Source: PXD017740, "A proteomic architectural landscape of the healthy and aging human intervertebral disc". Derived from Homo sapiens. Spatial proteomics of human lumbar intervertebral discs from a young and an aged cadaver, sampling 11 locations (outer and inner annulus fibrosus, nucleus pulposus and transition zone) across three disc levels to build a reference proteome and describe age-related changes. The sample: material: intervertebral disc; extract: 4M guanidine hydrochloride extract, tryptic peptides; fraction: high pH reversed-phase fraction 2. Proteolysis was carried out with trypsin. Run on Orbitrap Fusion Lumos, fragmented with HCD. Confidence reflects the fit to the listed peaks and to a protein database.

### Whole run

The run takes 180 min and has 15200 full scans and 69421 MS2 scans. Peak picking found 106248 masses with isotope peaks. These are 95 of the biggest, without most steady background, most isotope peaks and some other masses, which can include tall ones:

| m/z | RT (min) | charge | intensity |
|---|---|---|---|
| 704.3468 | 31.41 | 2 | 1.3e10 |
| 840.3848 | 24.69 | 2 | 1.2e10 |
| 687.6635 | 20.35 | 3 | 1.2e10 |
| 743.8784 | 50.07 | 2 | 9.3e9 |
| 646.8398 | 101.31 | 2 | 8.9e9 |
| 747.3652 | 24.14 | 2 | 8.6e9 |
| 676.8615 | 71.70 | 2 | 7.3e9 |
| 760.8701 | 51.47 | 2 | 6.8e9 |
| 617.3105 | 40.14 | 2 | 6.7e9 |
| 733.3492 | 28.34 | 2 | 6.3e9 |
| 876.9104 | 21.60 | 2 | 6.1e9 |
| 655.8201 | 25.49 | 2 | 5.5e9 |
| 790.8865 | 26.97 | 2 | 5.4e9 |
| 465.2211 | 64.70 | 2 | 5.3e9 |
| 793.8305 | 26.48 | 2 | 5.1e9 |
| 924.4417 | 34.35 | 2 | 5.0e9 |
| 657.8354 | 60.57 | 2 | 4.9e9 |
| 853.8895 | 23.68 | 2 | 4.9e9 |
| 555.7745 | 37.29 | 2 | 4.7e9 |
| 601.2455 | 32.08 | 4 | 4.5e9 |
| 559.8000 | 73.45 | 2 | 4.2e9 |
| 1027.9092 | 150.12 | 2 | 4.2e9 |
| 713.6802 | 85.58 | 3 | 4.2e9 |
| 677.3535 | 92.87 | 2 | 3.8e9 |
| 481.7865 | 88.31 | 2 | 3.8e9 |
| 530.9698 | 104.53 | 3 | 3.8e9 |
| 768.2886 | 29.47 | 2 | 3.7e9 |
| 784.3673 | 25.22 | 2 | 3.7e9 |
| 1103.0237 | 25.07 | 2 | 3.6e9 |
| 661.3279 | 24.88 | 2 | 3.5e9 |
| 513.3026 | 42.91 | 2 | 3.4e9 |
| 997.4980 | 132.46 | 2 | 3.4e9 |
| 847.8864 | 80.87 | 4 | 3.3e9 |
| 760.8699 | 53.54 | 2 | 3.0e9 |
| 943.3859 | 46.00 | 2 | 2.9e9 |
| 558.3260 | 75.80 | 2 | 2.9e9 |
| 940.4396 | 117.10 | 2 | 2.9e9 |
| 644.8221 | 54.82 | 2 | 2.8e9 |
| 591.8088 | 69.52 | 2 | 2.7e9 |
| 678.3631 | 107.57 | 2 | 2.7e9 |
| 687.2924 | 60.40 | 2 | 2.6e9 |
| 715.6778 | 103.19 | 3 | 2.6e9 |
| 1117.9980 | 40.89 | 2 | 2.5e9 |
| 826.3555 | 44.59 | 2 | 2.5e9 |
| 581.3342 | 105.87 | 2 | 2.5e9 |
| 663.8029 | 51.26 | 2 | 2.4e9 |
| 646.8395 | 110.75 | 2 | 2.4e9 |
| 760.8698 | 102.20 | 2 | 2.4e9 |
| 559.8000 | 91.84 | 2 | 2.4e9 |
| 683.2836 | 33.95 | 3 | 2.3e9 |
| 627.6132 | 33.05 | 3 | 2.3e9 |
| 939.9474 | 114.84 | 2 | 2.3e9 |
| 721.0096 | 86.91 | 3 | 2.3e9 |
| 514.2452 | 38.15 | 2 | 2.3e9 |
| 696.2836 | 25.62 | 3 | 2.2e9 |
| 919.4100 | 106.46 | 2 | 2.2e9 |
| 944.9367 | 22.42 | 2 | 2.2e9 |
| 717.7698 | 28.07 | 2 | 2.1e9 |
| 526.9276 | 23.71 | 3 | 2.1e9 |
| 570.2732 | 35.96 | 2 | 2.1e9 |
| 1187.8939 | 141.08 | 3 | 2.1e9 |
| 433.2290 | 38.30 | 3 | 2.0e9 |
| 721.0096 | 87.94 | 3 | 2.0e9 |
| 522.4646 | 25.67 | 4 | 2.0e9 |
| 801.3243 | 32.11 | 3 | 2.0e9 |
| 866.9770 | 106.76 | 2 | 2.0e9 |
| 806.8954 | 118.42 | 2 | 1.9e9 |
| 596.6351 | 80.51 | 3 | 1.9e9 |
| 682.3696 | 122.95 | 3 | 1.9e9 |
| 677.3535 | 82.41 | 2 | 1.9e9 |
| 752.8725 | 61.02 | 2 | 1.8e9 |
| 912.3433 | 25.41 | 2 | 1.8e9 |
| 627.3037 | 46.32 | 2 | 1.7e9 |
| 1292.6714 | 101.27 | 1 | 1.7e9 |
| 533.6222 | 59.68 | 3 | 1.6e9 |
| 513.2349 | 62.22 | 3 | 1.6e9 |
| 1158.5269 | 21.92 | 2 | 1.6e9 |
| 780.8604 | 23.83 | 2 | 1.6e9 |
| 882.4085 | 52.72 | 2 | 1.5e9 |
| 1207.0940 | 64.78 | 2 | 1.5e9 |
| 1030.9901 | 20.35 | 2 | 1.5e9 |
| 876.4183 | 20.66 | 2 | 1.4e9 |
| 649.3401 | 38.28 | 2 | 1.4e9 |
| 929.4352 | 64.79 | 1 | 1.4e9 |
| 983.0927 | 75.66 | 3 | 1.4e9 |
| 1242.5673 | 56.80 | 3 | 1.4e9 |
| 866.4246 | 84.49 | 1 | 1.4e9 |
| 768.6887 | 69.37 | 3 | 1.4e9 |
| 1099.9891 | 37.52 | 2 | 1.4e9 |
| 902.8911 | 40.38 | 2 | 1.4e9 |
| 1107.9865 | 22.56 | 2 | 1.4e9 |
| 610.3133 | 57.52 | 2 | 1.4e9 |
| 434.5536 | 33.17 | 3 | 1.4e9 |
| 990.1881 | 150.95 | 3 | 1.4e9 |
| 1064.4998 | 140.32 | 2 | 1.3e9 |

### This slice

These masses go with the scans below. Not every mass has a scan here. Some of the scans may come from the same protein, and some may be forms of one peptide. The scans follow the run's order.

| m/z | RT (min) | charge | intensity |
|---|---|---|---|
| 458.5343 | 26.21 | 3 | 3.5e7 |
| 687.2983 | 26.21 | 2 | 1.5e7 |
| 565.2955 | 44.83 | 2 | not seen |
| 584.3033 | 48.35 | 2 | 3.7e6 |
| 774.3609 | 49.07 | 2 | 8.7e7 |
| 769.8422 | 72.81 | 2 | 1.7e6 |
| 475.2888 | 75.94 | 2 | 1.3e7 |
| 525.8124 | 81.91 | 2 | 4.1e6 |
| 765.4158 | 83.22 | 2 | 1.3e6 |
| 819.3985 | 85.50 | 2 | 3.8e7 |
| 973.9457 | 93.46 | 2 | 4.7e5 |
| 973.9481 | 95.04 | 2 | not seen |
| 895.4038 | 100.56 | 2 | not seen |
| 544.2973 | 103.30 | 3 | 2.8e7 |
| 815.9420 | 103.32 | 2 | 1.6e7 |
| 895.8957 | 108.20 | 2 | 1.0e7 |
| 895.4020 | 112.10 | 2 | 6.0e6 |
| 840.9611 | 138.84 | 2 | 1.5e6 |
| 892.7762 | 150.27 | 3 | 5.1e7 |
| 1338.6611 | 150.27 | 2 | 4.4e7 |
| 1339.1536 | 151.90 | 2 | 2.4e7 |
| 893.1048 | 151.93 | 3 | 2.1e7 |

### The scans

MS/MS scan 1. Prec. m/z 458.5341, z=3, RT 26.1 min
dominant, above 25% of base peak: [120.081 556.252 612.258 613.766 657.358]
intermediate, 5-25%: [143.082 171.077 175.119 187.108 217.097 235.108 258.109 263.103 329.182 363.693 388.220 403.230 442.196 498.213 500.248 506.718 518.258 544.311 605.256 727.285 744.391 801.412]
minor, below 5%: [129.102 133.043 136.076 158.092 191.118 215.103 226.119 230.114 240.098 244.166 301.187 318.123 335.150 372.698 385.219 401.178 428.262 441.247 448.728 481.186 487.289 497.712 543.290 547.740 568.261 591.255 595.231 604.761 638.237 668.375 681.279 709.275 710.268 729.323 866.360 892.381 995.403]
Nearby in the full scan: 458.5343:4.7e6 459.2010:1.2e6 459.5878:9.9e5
Top candidate: FDVERDNYC(cam)R
Assignment confidence: 99%
Alternatives: none close
From: Procollagen C-endopeptidase enhancer 2 (PCOLCE2, Q9UKZ9)
Assigned peaks: y9^2 at 613.766; imm F at 120.081; y8^2 at 556.252; y4 at 612.258; y7^2 at 506.718; a2 at 235.108; DVER internal at 500.248; b2 at 263.103; y1 at 175.119; y6^2 at 442.196; y9-NH3^2 at 605.256; y5 at 727.285; y3 at 498.213; DV-CO internal at 187.108; y9-H2O^2 at 604.761; y8-NH3^2 at 547.740; y5-H2O at 709.275; y2 at 335.150; y2-NH3 at 318.123; y4-NH3 at 595.231; y7-NH3 at 995.403; imm Y at 136.076; VER internal at 385.219; y6-NH3 at 866.360; y7-H2O^2 at 497.712; ERD internal at 401.178; y1-NH3 at 158.092; DV internal at 215.103; imm C(cam) at 133.043; y3-NH3 at 481.186

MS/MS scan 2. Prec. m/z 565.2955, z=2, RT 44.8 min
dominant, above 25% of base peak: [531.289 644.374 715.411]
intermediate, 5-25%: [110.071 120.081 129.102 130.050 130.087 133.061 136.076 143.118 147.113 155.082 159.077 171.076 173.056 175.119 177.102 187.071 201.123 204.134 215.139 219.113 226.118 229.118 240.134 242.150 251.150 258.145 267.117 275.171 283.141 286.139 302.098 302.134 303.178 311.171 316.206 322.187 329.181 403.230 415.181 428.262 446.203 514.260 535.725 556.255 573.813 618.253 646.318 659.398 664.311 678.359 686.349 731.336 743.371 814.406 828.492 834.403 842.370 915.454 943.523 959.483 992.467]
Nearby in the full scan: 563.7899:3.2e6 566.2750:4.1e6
Top candidate: EGN(deam)LAIQQAGK
Assignment confidence: 99%
Alternatives: none close
From: Procollagen C-endopeptidase enhancer 2 (PCOLCE2, Q9UKZ9)
Assigned peaks: y7 at 715.411; y6 at 644.374; y5 at 531.289; y3-NH3 at 258.145; N(deam)L-CO internal at 201.123; b2 at 187.071; y1 at 147.113; y4 at 403.230; y1-H2O at 129.102; y3 at 275.171; y5-NH3 at 514.260; GN(deam)L internal at 286.139; y8 at 828.492; a2 at 159.077; y9 at 943.523; IQ internal at 242.150; y2 at 204.134; b4 at 415.181; b3 at 302.098; N(deam)L internal at 229.118; GN(deam) internal at 173.056; y1-NH3 at 130.087

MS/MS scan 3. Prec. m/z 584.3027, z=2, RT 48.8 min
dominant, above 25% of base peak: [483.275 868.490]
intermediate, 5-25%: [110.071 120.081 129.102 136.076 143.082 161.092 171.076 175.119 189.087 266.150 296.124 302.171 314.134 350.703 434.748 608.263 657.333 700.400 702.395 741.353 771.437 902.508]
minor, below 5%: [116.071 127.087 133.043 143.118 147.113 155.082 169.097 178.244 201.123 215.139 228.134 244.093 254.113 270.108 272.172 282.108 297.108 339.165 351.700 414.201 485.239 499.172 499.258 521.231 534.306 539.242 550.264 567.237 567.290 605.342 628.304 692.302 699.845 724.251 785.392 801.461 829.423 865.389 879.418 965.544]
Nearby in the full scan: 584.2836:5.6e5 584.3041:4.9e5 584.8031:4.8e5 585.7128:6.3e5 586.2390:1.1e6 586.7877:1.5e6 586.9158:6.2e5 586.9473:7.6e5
Top candidate: DSPPAPIVSER
Assignment confidence: 99%
Alternatives: none close
From: Procollagen C-endopeptidase enhancer 2 (PCOLCE2, Q9UKZ9)
Assigned peaks: y9^2 at 483.275; y8 at 868.490; y6 at 700.400; y1 at 175.119; y8^2 at 434.748; y7 at 771.437; y6^2 at 350.703; PPA internal at 266.150; PA internal at 169.097; y9 at 965.544; b3-H2O at 282.108

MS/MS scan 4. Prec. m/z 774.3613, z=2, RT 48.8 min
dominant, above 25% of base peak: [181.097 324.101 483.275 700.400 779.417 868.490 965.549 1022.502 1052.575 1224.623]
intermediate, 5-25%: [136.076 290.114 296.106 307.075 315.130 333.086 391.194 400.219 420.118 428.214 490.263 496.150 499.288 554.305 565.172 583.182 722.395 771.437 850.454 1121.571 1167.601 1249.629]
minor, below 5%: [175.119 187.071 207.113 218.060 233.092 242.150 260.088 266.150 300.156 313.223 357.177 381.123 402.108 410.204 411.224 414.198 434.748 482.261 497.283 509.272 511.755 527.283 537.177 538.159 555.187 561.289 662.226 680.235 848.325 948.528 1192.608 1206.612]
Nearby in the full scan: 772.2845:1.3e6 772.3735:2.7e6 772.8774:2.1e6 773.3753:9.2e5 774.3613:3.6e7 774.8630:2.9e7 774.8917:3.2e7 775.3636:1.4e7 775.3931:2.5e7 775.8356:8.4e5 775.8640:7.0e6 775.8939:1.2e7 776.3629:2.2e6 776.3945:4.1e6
Against scan 3, this peptide measures about 380.12 Da heavier. Shared peaks include that scan's y1, y6, y7, y8, y8^2, y9 and y9^2.
Top candidate: YC(cam)GDSPPAPIVSER
Assignment confidence: 99%
Alternatives: none close
From: Procollagen C-endopeptidase enhancer 2 (PCOLCE2, Q9UKZ9)
Assigned peaks: y9 at 965.549; y9^2 at 483.275; y8 at 868.490; y12 at 1224.623; y10 at 1052.575; y6 at 700.400; b2 at 324.101; imm Y at 136.076; y3 at 391.194; C(cam)GD internal at 333.086; C(cam)GDS internal at 420.118; b4 at 496.150; a2 at 296.106; y11 at 1167.601; b5 at 583.182; y4 at 490.263; y7 at 771.437; b5-H2O at 565.172; b3 at 381.123; y1 at 175.119; a5 at 555.187; b8 at 848.325; y12-H2O at 1206.612; PPA internal at 266.150; y8^2 at 434.748; C(cam)G internal at 218.060; GDS internal at 260.088; b6 at 680.235; b6-H2O at 662.226

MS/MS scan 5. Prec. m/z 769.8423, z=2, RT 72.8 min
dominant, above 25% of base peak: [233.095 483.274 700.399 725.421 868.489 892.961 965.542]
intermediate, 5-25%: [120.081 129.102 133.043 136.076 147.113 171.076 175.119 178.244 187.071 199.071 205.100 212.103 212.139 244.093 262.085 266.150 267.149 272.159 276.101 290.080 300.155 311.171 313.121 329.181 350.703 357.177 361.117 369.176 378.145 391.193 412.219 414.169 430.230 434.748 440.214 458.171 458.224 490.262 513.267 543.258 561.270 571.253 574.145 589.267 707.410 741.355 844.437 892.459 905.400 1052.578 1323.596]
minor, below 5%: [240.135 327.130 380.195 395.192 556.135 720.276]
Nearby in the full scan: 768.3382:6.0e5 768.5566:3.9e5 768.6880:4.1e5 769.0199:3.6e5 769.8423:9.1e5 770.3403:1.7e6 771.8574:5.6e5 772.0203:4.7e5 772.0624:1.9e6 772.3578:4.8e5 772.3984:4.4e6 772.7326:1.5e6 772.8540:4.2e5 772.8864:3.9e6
Compared with scan 4, this peptide measures about 9.04 Da lighter. Shared peaks include scan 4's y3, y4, y6, y8, y8^2, y9, y9^2 and y10. Shifted by that mass: scan 4's b5 to 574.145.
Top candidate: YC(triox)GDSPPAPIVSER
Assignment confidence: 85%
Alternatives: none close
From: Procollagen C-endopeptidase enhancer 2 (PCOLCE2, Q9UKZ9)
Assigned peaks: y9^2 at 483.274; y9 at 965.542; y8 at 868.489; y6 at 700.399; y3 at 391.193; y4 at 490.262; imm Y at 136.076; y1 at 175.119; b5 at 574.145; y8^2 at 434.748; PPA internal at 266.150; y10 at 1052.578; b5-H2O at 556.135

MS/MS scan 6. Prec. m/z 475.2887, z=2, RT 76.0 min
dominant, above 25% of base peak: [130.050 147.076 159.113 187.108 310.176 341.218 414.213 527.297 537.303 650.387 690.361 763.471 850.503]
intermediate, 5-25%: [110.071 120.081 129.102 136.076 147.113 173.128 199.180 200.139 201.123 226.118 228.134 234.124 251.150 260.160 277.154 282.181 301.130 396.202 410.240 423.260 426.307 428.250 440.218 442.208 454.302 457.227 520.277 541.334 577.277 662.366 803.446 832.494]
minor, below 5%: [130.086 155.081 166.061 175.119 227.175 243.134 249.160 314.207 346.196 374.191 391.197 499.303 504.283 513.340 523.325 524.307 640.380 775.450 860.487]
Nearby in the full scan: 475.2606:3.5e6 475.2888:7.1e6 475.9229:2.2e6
Top candidate: VSIINIYK
Assignment confidence: 99%
Alternatives: none close
From: Procollagen C-endopeptidase enhancer 2 (PCOLCE2, Q9UKZ9)
Assigned peaks: y7 at 850.503; y6 at 763.471; y5 at 650.387; y4 at 537.303; a2 at 159.113; IIN internal at 341.218; b2 at 187.108; y2 at 310.176; IN internal at 228.134; SIIN internal at 428.250; imm Y at 136.076; y3 at 423.260; b3-H2O at 282.181; SI-CO internal at 173.128; y1 at 147.113; SI internal at 201.123; y1-H2O at 129.102; IN-CO internal at 200.139; II-CO internal at 199.180; IINI internal at 454.302; IY internal at 277.154; y7-H2O at 832.494; y4-NH3 at 520.277; IY-CO internal at 249.160; NIY internal at 391.197; INIY internal at 504.283; y1-NH3 at 130.086; II internal at 227.175; SII internal at 314.207

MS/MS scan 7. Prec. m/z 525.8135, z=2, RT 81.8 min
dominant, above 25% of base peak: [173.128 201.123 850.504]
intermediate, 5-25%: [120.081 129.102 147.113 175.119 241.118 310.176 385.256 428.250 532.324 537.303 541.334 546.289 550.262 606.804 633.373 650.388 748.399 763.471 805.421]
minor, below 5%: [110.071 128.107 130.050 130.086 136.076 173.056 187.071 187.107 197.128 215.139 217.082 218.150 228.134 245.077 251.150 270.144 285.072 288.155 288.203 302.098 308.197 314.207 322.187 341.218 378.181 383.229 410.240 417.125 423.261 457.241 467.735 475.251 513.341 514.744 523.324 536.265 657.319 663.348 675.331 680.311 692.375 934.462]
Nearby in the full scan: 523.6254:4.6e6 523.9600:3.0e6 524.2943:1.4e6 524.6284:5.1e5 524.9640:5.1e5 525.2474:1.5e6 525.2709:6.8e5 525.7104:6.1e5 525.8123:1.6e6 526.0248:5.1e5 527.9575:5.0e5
Relative to scan 6, this peptide measures about 101.05 Da heavier. The peaks in common include that scan's y1, y2, y3, y4, y5, y6 and y7. Shifted by that mass: scan 6's b2 to 288.155 (b3 here).
Top candidate: TVSIINIYK
Assignment confidence: 99%
Alternatives: none close
From: Procollagen C-endopeptidase enhancer 2 (PCOLCE2, Q9UKZ9)
Assigned peaks: a2 at 173.128; y7 at 850.504; b2 at 201.123; y5 at 650.388; SIIN internal at 428.250; y4 at 537.303; y2 at 310.176; y6 at 763.471; y1-H2O at 129.102; y1 at 147.113; IN internal at 228.134; y3 at 423.261; imm Y at 136.076; IIN internal at 341.218; b3-H2O at 270.144; b3 at 288.155; y1-NH3 at 130.086; VS internal at 187.107; b4-H2O at 383.229; SII internal at 314.207

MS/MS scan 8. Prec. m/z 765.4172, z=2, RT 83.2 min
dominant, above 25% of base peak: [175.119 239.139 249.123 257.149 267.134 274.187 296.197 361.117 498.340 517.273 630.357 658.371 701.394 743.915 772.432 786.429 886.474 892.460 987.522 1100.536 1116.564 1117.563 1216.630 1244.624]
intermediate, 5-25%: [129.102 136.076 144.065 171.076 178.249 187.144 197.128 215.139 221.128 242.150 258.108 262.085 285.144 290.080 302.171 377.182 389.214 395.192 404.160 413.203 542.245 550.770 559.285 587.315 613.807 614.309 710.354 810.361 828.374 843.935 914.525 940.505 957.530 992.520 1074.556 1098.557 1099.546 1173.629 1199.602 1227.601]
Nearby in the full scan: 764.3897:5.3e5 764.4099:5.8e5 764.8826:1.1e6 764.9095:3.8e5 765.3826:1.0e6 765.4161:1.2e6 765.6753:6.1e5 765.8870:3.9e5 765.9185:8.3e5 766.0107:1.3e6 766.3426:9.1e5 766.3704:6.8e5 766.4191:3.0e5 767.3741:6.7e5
Top candidate: LTVVC(cam)K(carb)QC(cam)PLLR
Assignment confidence: 90%
Alternatives: none close
From: Procollagen C-endopeptidase enhancer 2 (PCOLCE2, Q9UKZ9)
Assigned peaks: y8 at 1117.563; b3-H2O at 296.197; y6 at 786.429; y5 at 658.371; y1 at 175.119; y4 at 498.340; y8-NH3 at 1100.536; y9 at 1216.630; y7 at 957.530; b2-H2O at 197.128; b2 at 215.139; y9-NH3 at 1199.602; y7-NH3 at 940.505; y8^2 at 559.285; a2 at 187.144; y8-NH3^2 at 550.770

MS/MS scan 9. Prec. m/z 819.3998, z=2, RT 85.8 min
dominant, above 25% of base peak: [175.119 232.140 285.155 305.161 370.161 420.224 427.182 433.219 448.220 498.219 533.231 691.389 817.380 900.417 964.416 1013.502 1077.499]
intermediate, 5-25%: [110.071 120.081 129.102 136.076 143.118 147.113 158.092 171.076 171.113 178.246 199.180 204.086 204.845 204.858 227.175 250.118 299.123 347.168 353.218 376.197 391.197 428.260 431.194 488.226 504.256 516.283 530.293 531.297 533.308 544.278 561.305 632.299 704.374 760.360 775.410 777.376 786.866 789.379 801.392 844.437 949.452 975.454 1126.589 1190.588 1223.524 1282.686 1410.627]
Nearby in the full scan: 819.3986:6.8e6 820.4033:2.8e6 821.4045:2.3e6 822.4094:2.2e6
Top candidate: GLNYIIM(ox)GQVGEDGR
Assignment confidence: 99%
Alternatives: none close
From: Procollagen C-endopeptidase enhancer 2 (PCOLCE2, Q9UKZ9)
Assigned peaks: y10 at 1077.499; y1 at 175.119; y8 at 817.380; y10-CH4SO at 1013.502; y2 at 232.140; y9 at 964.416; b3 at 285.155; b4 at 448.220; a4 at 420.224; y5 at 533.231; y9-CH4SO at 900.417; y11 at 1190.588; y6 at 632.299; y3 at 347.168; y11-CH4SO at 1126.589; a2 at 143.118; LNY internal at 391.197; b2 at 171.113; imm Y at 136.076; b5 at 561.305; y1-NH3 at 158.092; b5-NH3 at 544.278; y7 at 760.360; b4-NH3 at 431.194; a5 at 533.308

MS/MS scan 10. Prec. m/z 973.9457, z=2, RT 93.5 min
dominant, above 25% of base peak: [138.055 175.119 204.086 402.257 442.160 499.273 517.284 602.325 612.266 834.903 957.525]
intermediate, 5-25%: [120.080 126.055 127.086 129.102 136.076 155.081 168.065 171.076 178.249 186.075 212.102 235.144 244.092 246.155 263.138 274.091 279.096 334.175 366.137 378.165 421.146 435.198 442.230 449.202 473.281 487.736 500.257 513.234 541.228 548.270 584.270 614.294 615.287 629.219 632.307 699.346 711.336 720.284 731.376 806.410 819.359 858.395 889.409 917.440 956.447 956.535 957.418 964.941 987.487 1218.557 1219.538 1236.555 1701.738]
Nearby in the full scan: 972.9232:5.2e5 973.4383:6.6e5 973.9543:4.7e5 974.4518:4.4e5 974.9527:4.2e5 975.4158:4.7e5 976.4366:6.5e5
Top candidate: YDYVAVFN(deam)GGEVN(deam)DARR
Assignment confidence: 98%
Alternatives: none close
From: Procollagen C-endopeptidase enhancer 2 (PCOLCE2, Q9UKZ9)
Assigned peaks: y4 at 517.284; y1 at 175.119; y3 at 402.257; y4-H2O at 499.273; y15^2 at 834.903; b3 at 442.160; b5 at 612.266; y9^2 at 487.736; imm Y at 136.076; b2 at 279.096; b4 at 541.228; p-H2O^2 at 964.941; b6 at 711.336; DYVA internal at 449.202; y9-H2O at 956.447; DYV internal at 378.165; y5 at 632.307; y11 at 1236.555; b7 at 858.395; imm F at 120.080; YVA internal at 334.175; y11-H2O at 1218.557; y11-NH3 at 1219.538; YV internal at 263.138; y6 at 731.376; YV-CO internal at 235.144; y4-NH3 at 500.257; a4 at 513.234; a5 at 584.270; y8 at 917.440; y5-NH3 at 615.287; GGE internal at 244.092; y5-H2O at 614.294

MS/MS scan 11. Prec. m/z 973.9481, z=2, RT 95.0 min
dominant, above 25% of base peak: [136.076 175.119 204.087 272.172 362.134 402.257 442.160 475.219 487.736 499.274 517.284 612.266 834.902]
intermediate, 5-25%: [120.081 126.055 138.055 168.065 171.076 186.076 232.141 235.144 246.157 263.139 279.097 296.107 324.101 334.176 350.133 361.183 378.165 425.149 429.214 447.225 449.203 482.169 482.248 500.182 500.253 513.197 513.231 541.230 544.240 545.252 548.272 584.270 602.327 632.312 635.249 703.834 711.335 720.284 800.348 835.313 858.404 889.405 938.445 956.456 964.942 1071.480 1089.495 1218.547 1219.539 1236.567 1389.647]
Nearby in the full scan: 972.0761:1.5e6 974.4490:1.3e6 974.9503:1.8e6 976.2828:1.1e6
Same precursor as scan 10, but 2 min later. The peaks in common include scan 10's b7, y1, y3, y4, y5, y9^2, y11 and y15^2.
Top candidate: YDYVAVFN(deam)GGEVN(deam)DARR
Assignment confidence: 98%
Alternatives: none close
From: Procollagen C-endopeptidase enhancer 2 (PCOLCE2, Q9UKZ9)
Assigned peaks: y4 at 517.284; y3 at 402.257; y4-H2O at 499.274; y1 at 175.119; b3 at 442.160; y9^2 at 487.736; b5 at 612.266; imm Y at 136.076; y15^2 at 834.902; y9-H2O at 956.456; DYVA internal at 449.203; b6 at 711.335; b2 at 279.097; b4 at 541.230; p-H2O^2 at 964.942; y10 at 1089.495; y11 at 1236.567; a5 at 584.270; DYV internal at 378.165; y11-NH3 at 1219.539; y5 at 632.312; y10-H2O at 1071.480; y10^2 at 545.252; YVA internal at 334.176; y11-H2O at 1218.547; y4-NH3 at 500.253; imm F at 120.081; a4 at 513.231; b7 at 858.404; YV internal at 263.139; YV-CO internal at 235.144; y13-NH3 at 1389.647; y13^2 at 703.834

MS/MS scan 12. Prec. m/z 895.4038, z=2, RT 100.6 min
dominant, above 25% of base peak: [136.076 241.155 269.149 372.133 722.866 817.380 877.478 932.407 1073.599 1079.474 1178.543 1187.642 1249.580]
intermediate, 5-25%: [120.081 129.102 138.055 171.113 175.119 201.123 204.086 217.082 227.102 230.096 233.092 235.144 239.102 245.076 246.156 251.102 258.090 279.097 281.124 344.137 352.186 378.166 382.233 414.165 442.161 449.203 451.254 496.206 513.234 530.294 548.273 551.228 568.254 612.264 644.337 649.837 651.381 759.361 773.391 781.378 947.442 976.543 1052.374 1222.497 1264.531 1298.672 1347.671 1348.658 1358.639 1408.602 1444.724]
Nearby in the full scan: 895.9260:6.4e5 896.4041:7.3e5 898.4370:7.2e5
Compared with scan 10, the neutral mass is about 157.08 Da lighter. Shared peaks include scan 10's b2, b3, b5 and y1. Moved by the same mass: scan 10's y11 to 1079.474 (y10 here).
Top candidate: YDYVAVFN(deam)GGEVNDAR
Assignment confidence: 99%
Alternatives: none close
From: Procollagen C-endopeptidase enhancer 2 (PCOLCE2, Q9UKZ9)
Assigned peaks: y10 at 1079.474; y8 at 817.380; y9 at 932.407; y12 at 1249.580; y11 at 1178.543; imm Y at 136.076; y2 at 246.156; b2 at 279.097; y1 at 175.119; y13 at 1348.658; DYVA internal at 449.203; a2 at 251.102; a3 at 414.165; b3 at 442.161; DYV internal at 378.166; b5 at 612.264; imm F at 120.081

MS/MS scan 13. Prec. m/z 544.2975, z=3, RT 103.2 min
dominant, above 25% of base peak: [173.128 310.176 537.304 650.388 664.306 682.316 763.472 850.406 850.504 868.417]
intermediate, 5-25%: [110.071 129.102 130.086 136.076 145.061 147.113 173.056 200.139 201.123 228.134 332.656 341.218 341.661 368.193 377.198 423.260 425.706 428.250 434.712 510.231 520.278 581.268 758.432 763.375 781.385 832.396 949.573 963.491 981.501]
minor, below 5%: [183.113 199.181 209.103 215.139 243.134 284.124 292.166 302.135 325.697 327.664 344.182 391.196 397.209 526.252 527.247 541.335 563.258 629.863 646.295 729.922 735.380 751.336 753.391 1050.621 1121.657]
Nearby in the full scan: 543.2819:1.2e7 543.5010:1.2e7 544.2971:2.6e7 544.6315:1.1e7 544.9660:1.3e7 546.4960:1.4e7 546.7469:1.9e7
Compared with scan 7, the neutral mass is about 580.26 Da heavier. Recurring here: that scan's y1, y2, y3, y4, y5, y6 and y7. Moved by the same mass: scan 7's b2 to 781.385 (b8 here), b3 to 868.417 (b9 here).
Top candidate: DGSLHATVSIINIYK
Assignment confidence: 99%
Alternatives: none close
From: Procollagen C-endopeptidase enhancer 2 (PCOLCE2, Q9UKZ9)
Assigned peaks: y5 at 650.388; y7 at 850.504; y4 at 537.304; b9-H2O at 850.406; b7 at 682.316; y2 at 310.176; b7-H2O at 664.306; b9 at 868.417; y6 at 763.472; SL-CO internal at 173.128; b8-H2O at 763.375; IN internal at 228.134; b8 at 781.385; IIN internal at 341.218; b6 at 581.268; b10-H2O at 963.491; b5 at 510.231; y3 at 423.260; y1 at 147.113; b7-H2O^2 at 332.656; SL internal at 201.123; SIIN internal at 428.250; b2 at 173.056; y4-NH3 at 520.278; y1-H2O at 129.102; a2 at 145.061; y14^2 at 758.432; b9-H2O^2 at 425.706; b10 at 981.501; y1-NH3 at 130.086; IN-CO internal at 200.139; imm H at 110.071; y8 at 949.573; b7^2 at 341.661; b9^2 at 434.712; imm Y at 136.076; y11^2 at 629.863; b8^2 at 391.196; y5^2 at 325.697; y9 at 1050.621; a8 at 753.391; y10 at 1121.657; y2-H2O at 292.166; y13^2 at 729.922; b6-H2O at 563.258; HA internal at 209.103; SL-H2O internal at 183.113

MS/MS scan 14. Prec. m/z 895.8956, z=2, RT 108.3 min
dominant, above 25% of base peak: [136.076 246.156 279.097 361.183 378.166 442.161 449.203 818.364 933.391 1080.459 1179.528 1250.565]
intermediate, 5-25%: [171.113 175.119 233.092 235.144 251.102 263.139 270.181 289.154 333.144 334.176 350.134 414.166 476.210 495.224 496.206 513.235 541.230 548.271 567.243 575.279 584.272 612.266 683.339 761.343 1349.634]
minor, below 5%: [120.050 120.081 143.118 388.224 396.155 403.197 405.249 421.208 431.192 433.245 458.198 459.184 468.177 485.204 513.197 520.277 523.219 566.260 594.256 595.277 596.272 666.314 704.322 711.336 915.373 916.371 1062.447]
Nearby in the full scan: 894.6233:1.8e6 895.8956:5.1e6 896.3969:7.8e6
Compared with scan 12, this peptide measures about 0.98 Da heavier. Shared peaks include scan 12's b2, b3, b5, y1 and y2. Moved by the same mass: scan 12's y8 to 818.364, y9 to 933.391, y10 to 1080.459, y11 to 1179.528, y12 to 1250.565.
Top candidate: YDYVAVFN(deam)GGEVN(deam)DAR
Assignment confidence: 99%
Alternatives: none close
From: Procollagen C-endopeptidase enhancer 2 (PCOLCE2, Q9UKZ9)
Assigned peaks: y10 at 1080.459; y2 at 246.156; y8 at 818.364; y12 at 1250.565; y3 at 361.183; imm Y at 136.076; y9 at 933.391; b2 at 279.097; y11 at 1179.528; b3 at 442.161; DYVA internal at 449.203; DYV internal at 378.166; y4 at 476.210; a3 at 414.166; a2 at 251.102; a4 at 513.235; y13 at 1349.634; b5 at 612.266; y5 at 575.279; YV-CO internal at 235.144; a5 at 584.272; b4 at 541.230; YVA internal at 334.176; y1 at 175.119; YV internal at 263.139; y7 at 761.343; VA internal at 171.113; VAV internal at 270.181; a6 at 683.339; y10-H2O at 1062.447; y13-H2O^2 at 666.314; b6 at 711.336; VA-CO internal at 143.118; imm F at 120.081; y6 at 704.322; y4-NH3 at 459.184; y4-H2O at 458.198; y9-NH3 at 916.371; YVAV internal at 433.245; b5-H2O at 594.256; b4-H2O at 523.219; y9-H2O at 915.373

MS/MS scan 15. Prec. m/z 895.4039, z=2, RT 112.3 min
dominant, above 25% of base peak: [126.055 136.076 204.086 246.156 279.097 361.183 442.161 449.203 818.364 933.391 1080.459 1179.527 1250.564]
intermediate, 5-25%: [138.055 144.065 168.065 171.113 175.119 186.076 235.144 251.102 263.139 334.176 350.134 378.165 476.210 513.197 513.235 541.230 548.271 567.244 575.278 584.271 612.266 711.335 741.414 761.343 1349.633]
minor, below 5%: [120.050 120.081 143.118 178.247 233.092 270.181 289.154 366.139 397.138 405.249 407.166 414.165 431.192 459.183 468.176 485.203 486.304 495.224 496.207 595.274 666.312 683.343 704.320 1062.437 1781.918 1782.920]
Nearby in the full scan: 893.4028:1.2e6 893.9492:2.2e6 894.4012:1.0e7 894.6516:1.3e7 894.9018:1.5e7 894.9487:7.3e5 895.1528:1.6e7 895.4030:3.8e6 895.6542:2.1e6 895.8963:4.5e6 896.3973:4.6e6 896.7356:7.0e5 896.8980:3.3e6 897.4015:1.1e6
Same precursor as scan 12, but 12 min later. A modification may sit on another residue here, which would move the fragments between the two sites. The peaks in common include scan 12's b2, b3, b5, y1 and y2.
Top candidate: YDYVAVFNGGEVN(deam)DAR
Assignment confidence: 99%
Alternatives: none close
From: Procollagen C-endopeptidase enhancer 2 (PCOLCE2, Q9UKZ9)
Assigned peaks: y2 at 246.156; y8 at 818.364; b3 at 442.161; imm Y at 136.076; y3 at 361.183; b2 at 279.097; DYVA internal at 449.203; y4 at 476.210; b5 at 612.266; DYV internal at 378.165; YVA internal at 334.176; y5 at 575.278; a5 at 584.271; b4 at 541.230; a4 at 513.235; a2 at 251.102; y7 at 761.343; y1 at 175.119; b6 at 711.335; a3 at 414.165; y6 at 704.320; y13-NH3^2 at 666.312; y4-NH3 at 459.183; VAV internal at 270.181; imm F at 120.081; a6 at 683.343

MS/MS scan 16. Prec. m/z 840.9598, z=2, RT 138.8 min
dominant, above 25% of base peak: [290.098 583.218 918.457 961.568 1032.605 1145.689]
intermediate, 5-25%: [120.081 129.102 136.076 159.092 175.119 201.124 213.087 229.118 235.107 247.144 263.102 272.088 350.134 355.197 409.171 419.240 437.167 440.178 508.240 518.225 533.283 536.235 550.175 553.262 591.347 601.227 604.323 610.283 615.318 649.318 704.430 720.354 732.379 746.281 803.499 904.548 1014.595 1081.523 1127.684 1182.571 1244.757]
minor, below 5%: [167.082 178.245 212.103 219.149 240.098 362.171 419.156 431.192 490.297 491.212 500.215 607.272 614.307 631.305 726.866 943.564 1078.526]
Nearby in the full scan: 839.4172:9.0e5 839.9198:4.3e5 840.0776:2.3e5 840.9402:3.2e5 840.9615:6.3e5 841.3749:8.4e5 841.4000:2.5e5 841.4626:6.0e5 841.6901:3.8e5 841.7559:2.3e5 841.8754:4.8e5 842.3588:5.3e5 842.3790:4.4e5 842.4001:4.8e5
Top candidate: SSDFVLAGTVITTITR
Assignment confidence: 99%
Alternatives: none close
From: Procollagen C-endopeptidase enhancer 2 (PCOLCE2, Q9UKZ9)
Assigned peaks: y9 at 961.568; y11 at 1145.689; y10 at 1032.605; b3 at 290.098; b4 at 437.167; y8 at 904.548; y6 at 704.430; b5 at 536.235; a4 at 409.171; y12 at 1244.757; y7 at 803.499; imm F at 120.081; a5 at 508.240; y5 at 591.347; y1 at 175.119; b3-H2O at 272.088; b5-H2O at 518.225; y10-H2O at 1014.595; b7 at 720.354; FV internal at 247.144; b6 at 649.318; y11-H2O at 1127.684; DF-CO internal at 235.107; TV internal at 201.124; SDF internal at 350.134; DF internal at 263.102; DFV internal at 362.171; b4-H2O at 419.156; y4 at 490.297; y9-H2O at 943.564; FV-CO internal at 219.149; b6-H2O at 631.305

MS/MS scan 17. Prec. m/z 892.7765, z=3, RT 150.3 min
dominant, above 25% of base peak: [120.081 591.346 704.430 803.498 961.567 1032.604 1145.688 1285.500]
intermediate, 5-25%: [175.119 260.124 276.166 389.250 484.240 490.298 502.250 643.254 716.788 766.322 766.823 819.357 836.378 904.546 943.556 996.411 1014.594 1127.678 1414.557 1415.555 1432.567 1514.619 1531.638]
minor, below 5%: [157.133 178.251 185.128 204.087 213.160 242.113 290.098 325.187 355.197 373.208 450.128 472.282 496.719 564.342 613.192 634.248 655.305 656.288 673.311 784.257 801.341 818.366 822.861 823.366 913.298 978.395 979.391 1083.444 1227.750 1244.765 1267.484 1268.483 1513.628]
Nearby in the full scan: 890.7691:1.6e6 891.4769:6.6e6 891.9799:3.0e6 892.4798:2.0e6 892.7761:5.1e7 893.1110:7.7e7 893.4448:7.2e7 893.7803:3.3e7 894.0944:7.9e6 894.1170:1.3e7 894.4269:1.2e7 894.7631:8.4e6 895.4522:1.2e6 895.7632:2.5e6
Against scan 16, the neutral mass is about 995.40 Da heavier. The peaks in common include scan 16's y5, y6, y7, y8, y9, y10, y11 and y12. Moved by the same mass: that scan's b3 to 1285.500 (b12 here), b4 to 1432.567 (b13 here), b5 to 1531.638 (b14 here).
Top candidate: TGTLEGNYC(cam)SSDFVLAGTVITTITR
Assignment confidence: 99%
Alternatives: none close
From: Procollagen C-endopeptidase enhancer 2 (PCOLCE2, Q9UKZ9)
Assigned peaks: y9 at 961.567; y6 at 704.430; y10 at 1032.604; b12 at 1285.500; imm F at 120.081; y11 at 1145.688; y5 at 591.346; y7 at 803.498; y8 at 904.546; y10-H2O at 1014.594; y9-H2O at 943.556; b13 at 1432.567; y11-H2O at 1127.678; y4 at 490.298; b14 at 1531.638; b5 at 502.250; b8 at 836.378; b13-H2O 13C at 1415.555; b13-H2O at 1414.557; y3 at 389.250; b5-H2O at 484.240; y2 at 276.166; b9 at 996.411; b8-NH3 at 819.357; b3 at 260.124; b14-NH3 at 1514.619; y1 at 175.119; b7-NH3 at 656.288; b8-H2O at 818.366; LA internal at 185.128; b4-H2O at 355.197; C(cam)SSD internal at 450.128; b12-NH3 at 1268.483; b12-H2O at 1267.484; b3-H2O at 242.113; b4 at 373.208; b7 at 673.311; b14-H2O at 1513.628; y12 at 1244.765; SSD internal at 290.098; y11-H2O^2 at 564.342; b10 at 1083.444; b7-H2O at 655.305; LA-CO internal at 157.133; VL internal at 213.160; y4-H2O at 472.282; b9-H2O at 978.395

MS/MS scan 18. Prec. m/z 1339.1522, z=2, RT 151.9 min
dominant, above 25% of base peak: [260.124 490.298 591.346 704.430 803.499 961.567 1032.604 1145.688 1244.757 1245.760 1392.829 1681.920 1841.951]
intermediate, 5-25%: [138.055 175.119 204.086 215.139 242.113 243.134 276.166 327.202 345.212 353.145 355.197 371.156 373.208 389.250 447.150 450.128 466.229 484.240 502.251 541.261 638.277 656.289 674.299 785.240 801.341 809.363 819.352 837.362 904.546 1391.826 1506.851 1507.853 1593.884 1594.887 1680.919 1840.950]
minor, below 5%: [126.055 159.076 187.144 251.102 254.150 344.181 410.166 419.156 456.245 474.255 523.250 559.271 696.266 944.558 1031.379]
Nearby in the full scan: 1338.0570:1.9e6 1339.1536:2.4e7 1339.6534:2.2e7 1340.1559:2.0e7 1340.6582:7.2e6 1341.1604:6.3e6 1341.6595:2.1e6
Against scan 17, the neutral mass is about 0.98 Da heavier. Recurring here: scan 17's y5, y6, y7, y8, y9, y10, y11 and y12. Moved by the same mass: scan 17's b7 to 674.299, b8 to 837.362.
Top candidate: TGTLEGN(deam)YC(cam)SSDFVLAGTVITTITR
Assignment confidence: 99%
Alternatives: none close
From: Procollagen C-endopeptidase enhancer 2 (PCOLCE2, Q9UKZ9)
Assigned peaks: y9 at 961.567; y10 at 1032.604; y11 at 1145.688; y5 at 591.346; y6 at 704.430; y12 13C at 1245.760; y12 at 1244.757; y17 13C at 1841.951; y13 13C at 1392.829; y7 at 803.499; y4 at 490.298; b3 at 260.124; y16 13C at 1681.920; y13 at 1391.826; b3-H2O at 242.113; y15 13C at 1594.887; y2 at 276.166; y14 13C at 1507.853; y8 at 904.546; b5-H2O at 484.240; b4-H2O at 355.197; b8-H2O at 819.352; y16 at 1680.919; y15 at 1593.884; y3 at 389.250; y1 at 175.119; y17 at 1840.950; y14 at 1506.851; b7-H2O at 656.289; b5 at 502.251; b6-H2O at 541.261; b7 at 674.299; LE internal at 243.134; b4 at 373.208; b8 at 837.362; C(cam)SSD internal at 450.128; TL internal at 215.139; a8 at 809.363; a4 at 345.212; a5 at 474.255; TL-CO internal at 187.144; b6 at 559.271; b2 at 159.076; TLE internal at 344.181

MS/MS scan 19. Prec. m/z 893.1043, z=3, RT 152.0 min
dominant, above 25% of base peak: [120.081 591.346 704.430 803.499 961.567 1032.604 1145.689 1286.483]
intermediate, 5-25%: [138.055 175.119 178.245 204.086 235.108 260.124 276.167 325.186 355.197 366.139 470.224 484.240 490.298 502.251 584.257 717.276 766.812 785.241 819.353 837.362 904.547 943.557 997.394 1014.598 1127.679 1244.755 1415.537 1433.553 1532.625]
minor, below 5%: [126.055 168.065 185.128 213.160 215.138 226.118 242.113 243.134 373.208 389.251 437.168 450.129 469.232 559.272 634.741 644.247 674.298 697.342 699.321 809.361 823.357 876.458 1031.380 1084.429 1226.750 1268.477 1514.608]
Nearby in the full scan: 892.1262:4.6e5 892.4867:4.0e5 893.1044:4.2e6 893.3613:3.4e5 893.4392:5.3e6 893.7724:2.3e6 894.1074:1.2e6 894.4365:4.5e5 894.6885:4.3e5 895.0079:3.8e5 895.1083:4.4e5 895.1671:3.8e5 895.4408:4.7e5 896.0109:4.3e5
Same neutral mass as scan 18, at another charge and at about the same time. The peaks in common include scan 18's y5, y6, y7, y8, y9, y10, y11 and y12.
Top candidate: TGTLEGN(deam)YC(cam)SSDFVLAGTVITTITR
Assignment confidence: 99%
Alternatives: none close
From: Procollagen C-endopeptidase enhancer 2 (PCOLCE2, Q9UKZ9)
Assigned peaks: y9 at 961.567; y6 at 704.430; y10 at 1032.604; imm F at 120.081; b12 at 1286.483; y11 at 1145.689; y5 at 591.346; y7 at 803.499; y8 at 904.547; b13 at 1433.553; y10-H2O at 1014.598; y9-H2O at 943.557; y11-H2O at 1127.679; y4 at 490.298; b14 at 1532.625; b5 at 502.251; b8 at 837.362; b13-H2O at 1415.537; b3 at 260.124; b8-H2O at 819.353; y1 at 175.119; b5-H2O at 484.240; y2 at 276.167; b4-H2O at 355.197; b9 at 997.394; y12 at 1244.755; b14-H2O at 1514.608; y3 at 389.251; VL internal at 213.160; b3-H2O at 242.113; C(cam)SSD internal at 450.129; b4 at 373.208; TL internal at 215.138; LA internal at 185.128; y12-H2O at 1226.750; b7 at 674.298; b12-H2O at 1268.477; b6 at 559.272; b10 at 1084.429; SSDF internal at 437.168; LE internal at 243.134

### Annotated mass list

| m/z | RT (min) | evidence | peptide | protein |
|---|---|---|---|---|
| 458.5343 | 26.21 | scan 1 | FDVERDNYC(cam)R | PCOLCE2 |
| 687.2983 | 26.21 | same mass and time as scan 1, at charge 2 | FDVERDNYC(cam)R | PCOLCE2 |
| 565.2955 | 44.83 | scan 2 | EGN(deam)LAIQQAGK | PCOLCE2 |
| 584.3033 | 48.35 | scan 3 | DSPPAPIVSER | PCOLCE2 |
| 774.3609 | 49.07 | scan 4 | YC(cam)GDSPPAPIVSER | PCOLCE2 |
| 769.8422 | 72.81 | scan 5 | YC(triox)GDSPPAPIVSER | PCOLCE2 |
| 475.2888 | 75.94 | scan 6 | VSIINIYK | PCOLCE2 |
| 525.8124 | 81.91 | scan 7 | TVSIINIYK | PCOLCE2 |
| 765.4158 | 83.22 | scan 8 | LTVVC(cam)K(carb)QC(cam)PLLR | PCOLCE2 |
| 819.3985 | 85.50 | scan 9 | GLNYIIM(ox)GQVGEDGR | PCOLCE2 |
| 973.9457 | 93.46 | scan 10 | YDYVAVFN(deam)GGEVN(deam)DARR | PCOLCE2 |
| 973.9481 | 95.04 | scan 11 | YDYVAVFN(deam)GGEVN(deam)DARR | PCOLCE2 |
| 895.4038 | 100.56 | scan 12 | YDYVAVFN(deam)GGEVNDAR | PCOLCE2 |
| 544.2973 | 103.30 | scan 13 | DGSLHATVSIINIYK | PCOLCE2 |
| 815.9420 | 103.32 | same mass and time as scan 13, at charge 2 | DGSLHATVSIINIYK | PCOLCE2 |
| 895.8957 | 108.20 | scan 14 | YDYVAVFN(deam)GGEVN(deam)DAR | PCOLCE2 |
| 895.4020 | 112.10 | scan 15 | YDYVAVFNGGEVN(deam)DAR | PCOLCE2 |
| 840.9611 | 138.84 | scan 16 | SSDFVLAGTVITTITR | PCOLCE2 |
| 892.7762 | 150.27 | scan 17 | TGTLEGNYC(cam)SSDFVLAGTVITTITR | PCOLCE2 |
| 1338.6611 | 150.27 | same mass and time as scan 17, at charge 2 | TGTLEGNYC(cam)SSDFVLAGTVITTITR | PCOLCE2 |
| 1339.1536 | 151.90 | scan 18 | TGTLEGN(deam)YC(cam)SSDFVLAGTVITTITR | PCOLCE2 |
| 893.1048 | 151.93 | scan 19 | TGTLEGN(deam)YC(cam)SSDFVLAGTVITTITR | PCOLCE2 |

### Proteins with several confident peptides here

- Scans 1, 2, 3, 4, 5, 6, 7, 8, 9, 10, 11, 12, 13, 14, 15, 16, 17, 18 and 19: 13 peptides of Procollagen C-endopeptidase enhancer 2 (PCOLCE2, Q9UKZ9). These scans cover residues 200-226, 230-243, 304-354, 360-371 and 373-387 of its 415 residues.